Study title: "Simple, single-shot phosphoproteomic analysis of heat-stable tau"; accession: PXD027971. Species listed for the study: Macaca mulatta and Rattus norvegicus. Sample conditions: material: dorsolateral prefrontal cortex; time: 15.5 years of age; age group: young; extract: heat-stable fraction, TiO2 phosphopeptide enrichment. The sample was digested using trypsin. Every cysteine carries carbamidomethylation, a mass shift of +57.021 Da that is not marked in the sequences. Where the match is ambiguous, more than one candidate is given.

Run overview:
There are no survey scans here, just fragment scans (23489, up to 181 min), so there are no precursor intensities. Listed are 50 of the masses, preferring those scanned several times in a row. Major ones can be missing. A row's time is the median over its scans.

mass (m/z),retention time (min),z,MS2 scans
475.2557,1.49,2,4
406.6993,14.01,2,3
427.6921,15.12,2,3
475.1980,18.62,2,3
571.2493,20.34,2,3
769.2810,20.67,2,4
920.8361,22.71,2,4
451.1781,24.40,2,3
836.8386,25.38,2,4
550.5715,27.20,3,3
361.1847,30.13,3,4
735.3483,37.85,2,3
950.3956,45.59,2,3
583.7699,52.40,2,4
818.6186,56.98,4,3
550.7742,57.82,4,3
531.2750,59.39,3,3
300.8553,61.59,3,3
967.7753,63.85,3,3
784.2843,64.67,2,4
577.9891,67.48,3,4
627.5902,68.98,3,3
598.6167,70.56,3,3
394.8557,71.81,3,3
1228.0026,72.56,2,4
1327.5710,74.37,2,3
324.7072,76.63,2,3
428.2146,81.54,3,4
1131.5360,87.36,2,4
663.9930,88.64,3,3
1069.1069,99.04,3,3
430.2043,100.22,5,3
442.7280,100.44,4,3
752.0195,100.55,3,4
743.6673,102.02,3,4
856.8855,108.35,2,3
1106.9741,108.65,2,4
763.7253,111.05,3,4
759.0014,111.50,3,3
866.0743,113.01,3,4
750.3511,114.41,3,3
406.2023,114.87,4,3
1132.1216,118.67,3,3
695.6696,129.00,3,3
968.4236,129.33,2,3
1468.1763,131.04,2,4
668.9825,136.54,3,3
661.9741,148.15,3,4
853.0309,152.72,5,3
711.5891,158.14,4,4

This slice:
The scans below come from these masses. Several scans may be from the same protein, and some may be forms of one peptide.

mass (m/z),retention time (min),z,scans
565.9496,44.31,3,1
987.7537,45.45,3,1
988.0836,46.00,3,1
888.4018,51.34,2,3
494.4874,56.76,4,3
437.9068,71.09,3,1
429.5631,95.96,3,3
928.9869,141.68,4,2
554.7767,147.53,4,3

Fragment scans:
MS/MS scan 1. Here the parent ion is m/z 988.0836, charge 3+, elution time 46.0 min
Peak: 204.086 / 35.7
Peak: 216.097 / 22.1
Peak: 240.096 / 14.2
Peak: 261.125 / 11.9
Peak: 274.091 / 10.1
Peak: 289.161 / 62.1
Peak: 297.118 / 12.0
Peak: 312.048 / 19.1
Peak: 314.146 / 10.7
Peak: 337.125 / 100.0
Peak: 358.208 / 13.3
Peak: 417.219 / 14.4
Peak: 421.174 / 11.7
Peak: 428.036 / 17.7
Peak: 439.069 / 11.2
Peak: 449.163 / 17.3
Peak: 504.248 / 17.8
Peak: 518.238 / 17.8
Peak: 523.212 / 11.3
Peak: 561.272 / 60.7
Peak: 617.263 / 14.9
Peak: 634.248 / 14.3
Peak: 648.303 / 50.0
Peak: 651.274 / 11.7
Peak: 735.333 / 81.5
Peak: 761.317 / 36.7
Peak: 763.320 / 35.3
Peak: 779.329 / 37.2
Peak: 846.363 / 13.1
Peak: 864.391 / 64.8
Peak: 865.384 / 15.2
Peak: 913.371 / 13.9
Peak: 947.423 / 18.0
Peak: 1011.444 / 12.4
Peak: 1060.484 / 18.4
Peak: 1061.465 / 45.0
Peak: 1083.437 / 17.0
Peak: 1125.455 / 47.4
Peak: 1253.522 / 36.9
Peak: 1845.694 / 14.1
Assigned peaks: 289.16 is y_3 | 417.22 is y_4 | 504.25 is y_5 | 561.27 is y_6 | 648.30 is y_7 | 735.33 is y_8 | 1125.46 is y_11 | 1253.52 is y_12 | 216.10 is b_2 | 523.21 is b_5 | 651.27 is b_6 | 779.33 is b_7 | 846.36 is y_9-H2O | 1083.44 is y_20-NH3²⁺ | 449.16 is b_4-NH3 | 634.25 is b_6-NH3 | 761.32 is b_7-H2O | 261.13 is PY internal | 314.15 is GQQ internal | 617.26 is PYNNQ internal
Peptide: QSSYGQQPYNNQGQQQNM[+15.9949]ESSGSQGGR selected as M+1
Confidence in the match: likely, 65%
Alternatives: QSSYGQQPYNN[+0.9840]QGQQQNM[+15.9949]ESSGSQGGR, unlikely, 15%; QSSYGQQPYN[+0.9840]NQGQQQNM[+15.9949]ESSGSQGGR, unlikely, 10%
From: RNA-binding protein 56 (EGK_08418, G7NH25)

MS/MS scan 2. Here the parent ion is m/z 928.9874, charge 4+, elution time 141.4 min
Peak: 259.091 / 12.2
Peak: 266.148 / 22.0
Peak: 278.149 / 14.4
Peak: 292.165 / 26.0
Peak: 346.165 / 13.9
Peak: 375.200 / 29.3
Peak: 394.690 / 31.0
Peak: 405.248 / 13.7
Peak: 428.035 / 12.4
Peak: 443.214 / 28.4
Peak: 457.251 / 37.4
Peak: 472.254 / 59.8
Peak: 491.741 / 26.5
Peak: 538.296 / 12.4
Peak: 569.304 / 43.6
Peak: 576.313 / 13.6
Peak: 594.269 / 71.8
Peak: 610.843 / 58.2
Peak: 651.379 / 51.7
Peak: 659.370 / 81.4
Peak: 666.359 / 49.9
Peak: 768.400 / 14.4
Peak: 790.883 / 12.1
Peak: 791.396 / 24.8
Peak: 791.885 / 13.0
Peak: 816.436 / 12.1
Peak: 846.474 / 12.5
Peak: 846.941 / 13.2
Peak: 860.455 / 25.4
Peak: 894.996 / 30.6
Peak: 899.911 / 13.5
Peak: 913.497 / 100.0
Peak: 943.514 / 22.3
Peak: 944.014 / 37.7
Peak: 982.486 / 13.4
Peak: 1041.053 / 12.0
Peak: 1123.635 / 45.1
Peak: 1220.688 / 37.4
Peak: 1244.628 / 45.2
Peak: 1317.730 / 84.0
Assigned peaks: 816.44 is y_8 | 913.50 is y_9 | 457.25 is y_9²⁺ | 1123.64 is y_11 | 1220.69 is y_12 | 610.84 is y_12²⁺ | 1317.73 is y_13 | 659.37 is y_13²⁺ | 846.94 is y_16²⁺ | 1041.05 is y_20²⁺ | 651.38 is b_7 | 1244.63 is b_13 | 846.47 is y_17-H3PO4²⁺ | 895.00 is y_18-H3PO4²⁺ | 943.51 is y_19-H3PO4²⁺ | 266.15 is APP internal | 292.17 is PPP internal | 405.25 is PPPL internal | 594.27 is PPAPCA internal | 944.01 is y_19-H3PO4²⁺ M+1
Peptide: GNLPVVAPPAPCAPPPPPPPPPPT[+79.9663]PPPLPPASVLSDK
Confidence in the match: probable, 90%
From: WAS/WASL interacting protein family member 3 (WIPF3, A0A1D5RB54)

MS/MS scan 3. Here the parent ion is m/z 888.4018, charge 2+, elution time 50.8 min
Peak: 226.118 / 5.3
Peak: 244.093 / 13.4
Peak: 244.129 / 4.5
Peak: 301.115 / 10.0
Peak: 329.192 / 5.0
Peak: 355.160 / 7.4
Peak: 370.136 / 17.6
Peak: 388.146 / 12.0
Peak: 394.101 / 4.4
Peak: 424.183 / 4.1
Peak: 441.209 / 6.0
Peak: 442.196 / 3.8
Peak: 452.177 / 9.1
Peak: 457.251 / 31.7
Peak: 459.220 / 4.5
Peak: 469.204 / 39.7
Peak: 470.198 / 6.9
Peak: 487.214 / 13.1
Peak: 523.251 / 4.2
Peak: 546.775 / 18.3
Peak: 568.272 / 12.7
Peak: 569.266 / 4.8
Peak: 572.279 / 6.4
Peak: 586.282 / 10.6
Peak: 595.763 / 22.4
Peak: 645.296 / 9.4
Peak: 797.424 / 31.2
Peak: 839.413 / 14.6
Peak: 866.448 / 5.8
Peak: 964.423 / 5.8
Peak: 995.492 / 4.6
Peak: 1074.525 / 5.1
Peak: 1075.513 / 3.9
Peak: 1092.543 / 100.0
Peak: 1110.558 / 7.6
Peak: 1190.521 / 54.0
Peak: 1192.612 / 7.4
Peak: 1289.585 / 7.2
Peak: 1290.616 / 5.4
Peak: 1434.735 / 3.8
Assigned peaks: 329.19 is y_3 | 457.25 is y_4 | 572.28 is y_5 | 797.42 is y_7 | 964.42 is y_8 | 1190.52 is y_10 | 595.76 is y_10²⁺ | 1289.59 is y_11 | 645.30 is y_11²⁺ | 244.09 is b_2 | 301.12 is b_3 | 388.15 is b_4 | 487.21 is b_5 | 586.28 is b_6 | 866.45 is y_8-H3PO4 | 995.49 is y_9-H3PO4 | 1092.54 is y_10-H3PO4 | 546.78 is y_10-H3PO4²⁺ | 1434.74 is y_14-H3PO4 | 370.14 is b_4-H2O | 469.20 is b_5-H2O | 568.27 is b_6-H2O | 459.22 is a_5 | 839.41 is precursor-H3PO4²⁺ | 244.13 is KD internal | 394.10 is PES[+79.9663] internal
Peptide: DQGSVVPES[+79.9663]PKDQGPR
Confidence in the match: confident, 99%
From: Microtubule associated protein 6 (MAP6, A0A5F8AFI8)

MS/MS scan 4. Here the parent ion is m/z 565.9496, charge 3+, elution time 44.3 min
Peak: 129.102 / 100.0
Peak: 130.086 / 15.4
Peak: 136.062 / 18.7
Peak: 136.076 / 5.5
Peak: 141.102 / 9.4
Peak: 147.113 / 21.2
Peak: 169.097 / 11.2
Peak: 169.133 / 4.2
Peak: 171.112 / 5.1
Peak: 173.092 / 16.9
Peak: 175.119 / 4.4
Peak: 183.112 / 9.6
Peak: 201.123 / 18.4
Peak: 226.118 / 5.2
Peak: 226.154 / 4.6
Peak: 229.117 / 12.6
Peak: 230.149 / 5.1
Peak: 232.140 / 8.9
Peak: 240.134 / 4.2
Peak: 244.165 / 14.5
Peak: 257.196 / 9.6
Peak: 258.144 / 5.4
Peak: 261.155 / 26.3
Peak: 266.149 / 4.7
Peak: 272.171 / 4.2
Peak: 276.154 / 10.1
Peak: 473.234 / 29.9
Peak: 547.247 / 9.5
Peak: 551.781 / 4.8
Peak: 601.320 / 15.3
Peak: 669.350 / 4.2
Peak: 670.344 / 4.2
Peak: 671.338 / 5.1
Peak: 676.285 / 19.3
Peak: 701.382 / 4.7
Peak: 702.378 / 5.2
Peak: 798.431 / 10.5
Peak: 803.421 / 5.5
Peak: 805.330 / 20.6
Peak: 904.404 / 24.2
Assigned peaks: 147.11 is y_1 | 261.16 is y_2 | 473.23 is y_4 | 601.32 is y_5 | 702.38 is y_6 | 803.42 is y_7 | 257.20 is b_2 | 129.10 is b_2²⁺ | 130.09 is y_1-NH3 | 671.34 is y_13-H3PO4²⁺ | 669.35 is b_13-H3PO4²⁺ | 201.12 is VE-CO internal | 226.15 is KP internal | 229.12 is VE internal | 230.15 is TK internal
Peptide: KKSVEGPS[+79.9663]TTKPDNK
Confidence in the match: possible, 50%
Alternatives: KKS[+79.9663]VEGPSTTKPDNK, possible, 45%
From: Microtubule associated protein 6 (MAP6, A0A5F8AFI8)

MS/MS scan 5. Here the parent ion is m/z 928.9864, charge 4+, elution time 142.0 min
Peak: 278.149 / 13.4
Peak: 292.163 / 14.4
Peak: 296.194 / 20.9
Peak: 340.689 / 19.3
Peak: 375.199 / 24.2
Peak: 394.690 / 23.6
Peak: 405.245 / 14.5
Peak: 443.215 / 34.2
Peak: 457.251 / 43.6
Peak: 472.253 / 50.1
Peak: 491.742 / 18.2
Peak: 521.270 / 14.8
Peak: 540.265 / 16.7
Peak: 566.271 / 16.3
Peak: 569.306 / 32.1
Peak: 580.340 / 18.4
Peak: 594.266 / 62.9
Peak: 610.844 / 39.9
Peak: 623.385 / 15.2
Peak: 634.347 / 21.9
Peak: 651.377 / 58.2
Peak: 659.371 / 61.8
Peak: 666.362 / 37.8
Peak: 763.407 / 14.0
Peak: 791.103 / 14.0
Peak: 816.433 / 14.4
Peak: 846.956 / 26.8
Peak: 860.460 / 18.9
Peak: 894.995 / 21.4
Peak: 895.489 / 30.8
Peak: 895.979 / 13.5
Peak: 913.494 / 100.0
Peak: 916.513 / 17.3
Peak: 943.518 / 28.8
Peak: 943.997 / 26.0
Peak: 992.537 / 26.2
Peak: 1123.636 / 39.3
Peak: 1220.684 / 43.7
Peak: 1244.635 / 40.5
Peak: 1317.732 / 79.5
Same precursor as scan 2. Shared peaks include that scan's y_8, y_9, y_9²⁺, y_11, y_12, y_12²⁺, y_13 and y_13²⁺.
Assigned peaks: 816.43 is y_8 | 913.49 is y_9 | 457.25 is y_9²⁺ | 1123.64 is y_11 | 1220.68 is y_12 | 610.84 is y_12²⁺ | 1317.73 is y_13 | 659.37 is y_13²⁺ | 944.00 is y_18²⁺ | 580.34 is b_6 | 651.38 is b_7 | 916.51 is b_10 | 1244.64 is b_13 | 895.49 is y_9-H2O | 895.00 is y_18-H3PO4²⁺ | 943.52 is y_19-H3PO4²⁺ | 634.35 is b_7-NH3 | 623.39 is a_7 | 292.16 is PPP internal | 296.19 is PVV internal | 405.25 is PPPL internal | 594.27 is PPAPCA internal
Peptide: GNLPVVAPPAPCAPPPPPPPPPPT[+79.9663]PPPLPPASVLSDK
Confidence in the match: probable, 90%
From: WAS/WASL interacting protein family member 3 (WIPF3, A0A1D5RB54)

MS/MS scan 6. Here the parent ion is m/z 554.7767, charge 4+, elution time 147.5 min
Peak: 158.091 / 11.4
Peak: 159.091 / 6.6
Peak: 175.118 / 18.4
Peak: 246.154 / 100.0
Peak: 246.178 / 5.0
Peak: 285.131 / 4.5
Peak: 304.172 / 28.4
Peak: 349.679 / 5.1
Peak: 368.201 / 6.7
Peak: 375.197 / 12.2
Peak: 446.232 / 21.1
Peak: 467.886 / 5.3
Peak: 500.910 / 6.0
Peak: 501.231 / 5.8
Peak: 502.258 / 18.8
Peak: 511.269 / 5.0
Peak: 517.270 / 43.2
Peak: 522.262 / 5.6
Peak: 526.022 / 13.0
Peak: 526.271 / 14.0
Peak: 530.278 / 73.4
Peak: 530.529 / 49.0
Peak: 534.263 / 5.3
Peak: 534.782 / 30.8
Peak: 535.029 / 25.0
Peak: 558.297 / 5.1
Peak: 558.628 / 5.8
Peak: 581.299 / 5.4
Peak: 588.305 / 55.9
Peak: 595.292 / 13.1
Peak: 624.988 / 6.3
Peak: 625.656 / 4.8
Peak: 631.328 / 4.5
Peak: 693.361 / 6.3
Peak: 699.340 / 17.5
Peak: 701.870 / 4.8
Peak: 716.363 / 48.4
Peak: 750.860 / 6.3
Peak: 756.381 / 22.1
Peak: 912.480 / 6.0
Assigned peaks: 175.12 is y_1 | 246.15 is y_2 | 375.20 is y_3 | 446.23 is y_4 | 517.27 is y_5 | 588.31 is y_6 | 716.36 is y_7 | 912.48 is y_9 | 756.38 is y_13²⁺ | 467.89 is b_10³⁺ | 750.86 is b_11²⁺ | 500.91 is b_11³⁺ | 158.09 is y_1-NH3 | 699.34 is y_7-NH3 | 349.68 is y_7-H2O²⁺ | 304.17 is b_5-H3PO4²⁺ | 368.20 is b_6-H3PO4²⁺ | 701.87 is b_11-H3PO4²⁺ | 530.28 is precursor-H3PO4⁴⁺ | 159.09 is imm. W | 530.53 is precursor-H3PO4⁴⁺ M+1
Peptide: RRPQS[+79.9663]QERWPVQAAAEAR
Confidence in the match: confident, 99%
From: Microtubule associated protein 6 (MAP6, A0A5F8AFI8)

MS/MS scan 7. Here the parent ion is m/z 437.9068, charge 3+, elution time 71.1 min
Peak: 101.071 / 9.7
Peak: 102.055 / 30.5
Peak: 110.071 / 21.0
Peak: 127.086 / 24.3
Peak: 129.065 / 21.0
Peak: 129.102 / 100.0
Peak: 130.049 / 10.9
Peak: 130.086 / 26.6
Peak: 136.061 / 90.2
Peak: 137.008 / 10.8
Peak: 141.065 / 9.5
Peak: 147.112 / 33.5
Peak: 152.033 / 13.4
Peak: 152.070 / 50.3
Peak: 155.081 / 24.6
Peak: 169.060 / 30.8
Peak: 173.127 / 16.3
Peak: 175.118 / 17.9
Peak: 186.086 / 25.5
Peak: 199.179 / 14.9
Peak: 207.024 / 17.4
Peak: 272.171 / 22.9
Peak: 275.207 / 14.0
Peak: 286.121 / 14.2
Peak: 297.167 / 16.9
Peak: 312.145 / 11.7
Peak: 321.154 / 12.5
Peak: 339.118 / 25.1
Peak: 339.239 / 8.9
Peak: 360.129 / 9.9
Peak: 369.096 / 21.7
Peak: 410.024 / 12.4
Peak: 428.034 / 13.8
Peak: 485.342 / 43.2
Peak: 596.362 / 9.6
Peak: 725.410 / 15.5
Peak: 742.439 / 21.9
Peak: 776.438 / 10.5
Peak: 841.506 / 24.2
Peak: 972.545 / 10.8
Assigned peaks: 147.11 is y_1 | 275.21 is y_2 | 485.34 is y_4 | 742.44 is y_6 | 841.51 is y_7 | 972.55 is y_8 | 186.09 is b_2 | 129.10 is y_1-H2O | 130.09 is y_1-NH3 | 725.41 is y_6-NH3 | 169.06 is b_2-NH3 | 286.12 is GPM internal | 339.24 is PLK internal | 101.07 is imm. Q | 102.06 is imm. E
Peptide: GQGPMVQEPLKK
Confidence in the match: confident, 99%
From: Microtubule associated protein 6 (MAP6, A0A5F8AFI8)

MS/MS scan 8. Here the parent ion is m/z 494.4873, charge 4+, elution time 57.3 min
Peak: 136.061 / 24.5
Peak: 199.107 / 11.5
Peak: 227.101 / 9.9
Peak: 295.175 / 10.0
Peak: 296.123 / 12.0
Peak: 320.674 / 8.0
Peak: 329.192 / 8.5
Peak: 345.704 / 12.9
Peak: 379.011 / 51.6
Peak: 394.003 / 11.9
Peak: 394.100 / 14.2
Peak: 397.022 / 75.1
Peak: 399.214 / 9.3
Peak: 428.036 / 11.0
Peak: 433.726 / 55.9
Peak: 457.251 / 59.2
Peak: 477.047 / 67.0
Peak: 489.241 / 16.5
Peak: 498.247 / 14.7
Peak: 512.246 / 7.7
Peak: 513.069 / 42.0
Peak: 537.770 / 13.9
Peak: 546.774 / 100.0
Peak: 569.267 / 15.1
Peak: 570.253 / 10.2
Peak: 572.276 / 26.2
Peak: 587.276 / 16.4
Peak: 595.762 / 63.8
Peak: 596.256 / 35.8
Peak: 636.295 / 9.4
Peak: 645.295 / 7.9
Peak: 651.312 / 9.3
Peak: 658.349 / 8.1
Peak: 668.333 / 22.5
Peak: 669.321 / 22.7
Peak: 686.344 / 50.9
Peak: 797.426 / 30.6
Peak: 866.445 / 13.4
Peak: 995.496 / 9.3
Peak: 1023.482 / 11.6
Against scan 3, the neutral mass is about 199.13 Da heavier. Shared peaks include that scan's y_3, y_4, y_5, y_7, y_10²⁺ and y_11²⁺. Shifted by that mass: scan 3's b_4 to 587.28 (b_6 here), b_5 to 686.34 (b_7 here).
Assigned peaks: 329.19 is y_3 | 457.25 is y_4 | 572.28 is y_5 | 797.43 is y_7 | 399.21 is y_7²⁺ | 595.76 is y_10²⁺ | 645.30 is y_11²⁺ | 587.28 is b_6 | 686.34 is b_7 | 866.45 is y_8-H3PO4 | 433.73 is y_8-H3PO4²⁺ | 995.50 is y_9-H3PO4 | 498.25 is y_9-H3PO4²⁺ | 546.77 is y_10-H3PO4²⁺ | 636.30 is y_11-H2O²⁺ | 569.27 is b_6-H2O | 570.25 is b_6-NH3 | 668.33 is b_7-H2O | 669.32 is b_7-NH3 | 658.35 is a_7 | 199.11 is PE-CO internal | 227.10 is PE internal | 394.10 is PES[+79.9663] internal
Peptide: AKDQGSVVPES[+79.9663]PKDQGPR
Confidence in the match: confident, 99%
From: Microtubule associated protein 6 (MAP6, A0A5F8AFI8)

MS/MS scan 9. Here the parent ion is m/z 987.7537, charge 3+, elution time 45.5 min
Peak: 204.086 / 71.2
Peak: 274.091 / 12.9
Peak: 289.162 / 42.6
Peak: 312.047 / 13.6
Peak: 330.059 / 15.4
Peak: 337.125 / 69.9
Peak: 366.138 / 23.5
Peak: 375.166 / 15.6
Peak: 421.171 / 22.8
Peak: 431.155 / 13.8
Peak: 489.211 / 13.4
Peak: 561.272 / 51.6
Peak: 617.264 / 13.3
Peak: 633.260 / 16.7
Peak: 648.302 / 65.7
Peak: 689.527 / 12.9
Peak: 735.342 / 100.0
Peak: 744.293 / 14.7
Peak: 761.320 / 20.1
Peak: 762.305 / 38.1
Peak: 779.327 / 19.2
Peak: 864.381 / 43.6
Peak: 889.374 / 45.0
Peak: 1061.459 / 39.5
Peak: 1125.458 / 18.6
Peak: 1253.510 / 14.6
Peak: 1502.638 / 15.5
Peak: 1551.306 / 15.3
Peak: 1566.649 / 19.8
Assigned peaks: 289.16 is y_3 | 561.27 is y_6 | 648.30 is y_7 | 735.34 is y_8 | 864.38 is y_9 | 1125.46 is y_11 | 1253.51 is y_12 | 1566.65 is y_15 | 779.33 is b_7 | 1061.46 is y_11-CH4SO | 633.26 is b_6-H2O | 761.32 is b_7-H2O | 762.31 is b_7-NH3 | 375.17 is PYN internal | 489.21 is PYNN internal | 617.26 is PYNNQ internal
Peptide: QSSYGQQPYNNQGQQQNM[+15.9949]ESSGSQGGR
Confidence in the match: probable, 90%
From: RNA-binding protein 56 (EGK_08418, G7NH25)

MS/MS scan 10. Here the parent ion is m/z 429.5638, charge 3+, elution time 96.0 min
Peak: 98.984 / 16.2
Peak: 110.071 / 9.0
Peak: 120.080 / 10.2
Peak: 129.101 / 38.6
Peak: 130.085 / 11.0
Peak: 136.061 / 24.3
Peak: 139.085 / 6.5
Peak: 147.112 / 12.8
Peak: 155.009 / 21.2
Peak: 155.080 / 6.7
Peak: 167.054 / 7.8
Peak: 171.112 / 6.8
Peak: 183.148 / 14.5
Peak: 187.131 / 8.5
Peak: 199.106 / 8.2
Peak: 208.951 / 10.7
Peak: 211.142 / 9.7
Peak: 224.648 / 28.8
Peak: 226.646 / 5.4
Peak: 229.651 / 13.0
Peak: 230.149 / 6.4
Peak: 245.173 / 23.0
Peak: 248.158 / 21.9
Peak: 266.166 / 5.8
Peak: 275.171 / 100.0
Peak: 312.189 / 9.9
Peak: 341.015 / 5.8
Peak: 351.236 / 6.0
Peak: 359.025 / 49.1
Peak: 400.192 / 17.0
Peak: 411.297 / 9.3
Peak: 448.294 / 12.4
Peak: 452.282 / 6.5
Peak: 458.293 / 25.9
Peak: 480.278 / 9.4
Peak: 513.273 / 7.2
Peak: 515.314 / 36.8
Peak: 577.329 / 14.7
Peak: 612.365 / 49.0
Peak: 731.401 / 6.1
Assigned peaks: 147.11 is y_1 | 248.16 is y_2 | 458.29 is y_4 | 229.65 is y_4²⁺ | 515.31 is y_5 | 612.37 is y_6 | 199.11 is b_2 | 312.19 is b_3 | 129.10 is y_1-H2O | 130.09 is y_1-NH3 | 230.15 is y_2-H2O | 480.28 is b_5-H3PO4 | 577.33 is b_6-H3PO4 | 731.40 is b_8-H3PO4 | 171.11 is a_2
Peptide: TPLVS[+79.9663]PPGPLTK
Confidence in the match: confident, 99%
From: WAS/WASL interacting protein family member 3 (WIPF3, A0A1D5RB54)

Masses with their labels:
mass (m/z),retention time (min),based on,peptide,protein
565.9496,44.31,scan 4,KKSVEGPS[+79.9663]TTKPDNK (site uncertain),MAP6
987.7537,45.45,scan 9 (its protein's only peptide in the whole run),QSSYGQQPYNNQGQQQNM[+15.9949]ESSGSQGGR,RNA-binding protein 56 (G7NH25) (rests on one peptide)
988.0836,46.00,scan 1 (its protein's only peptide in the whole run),QSSYGQQPYNNQGQQQNM[+15.9949]ESSGSQGGR selected as M+1 (uncertain),RNA-binding protein 56 (G7NH25) (rests on one peptide)
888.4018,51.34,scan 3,DQGSVVPES[+79.9663]PKDQGPR,MAP6
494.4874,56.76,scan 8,AKDQGSVVPES[+79.9663]PKDQGPR,MAP6
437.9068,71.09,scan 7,GQGPMVQEPLKK,MAP6
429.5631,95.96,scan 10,TPLVS[+79.9663]PPGPLTK,WIPF3
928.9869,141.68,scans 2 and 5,GNLPVVAPPAPCAPPPPPPPPPPT[+79.9663]PPPLPPASVLSDK,WIPF3
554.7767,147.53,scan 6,RRPQS[+79.9663]QERWPVQAAAEAR,MAP6

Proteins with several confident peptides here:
- Scans 2, 5 and 10: 2 peptides of WAS/WASL interacting protein family member 3 (WIPF3, A0A1D5RB54). These scans cover residues 198-246 of its 483 residues.
- Scans 3, 4, 6, 7 and 8: 5 peptides of Microtubule associated protein 6 (MAP6, A0A5F8AFI8). These scans cover residues 197-214, 411-425, 474-485 and 549-566 of its 792 residues.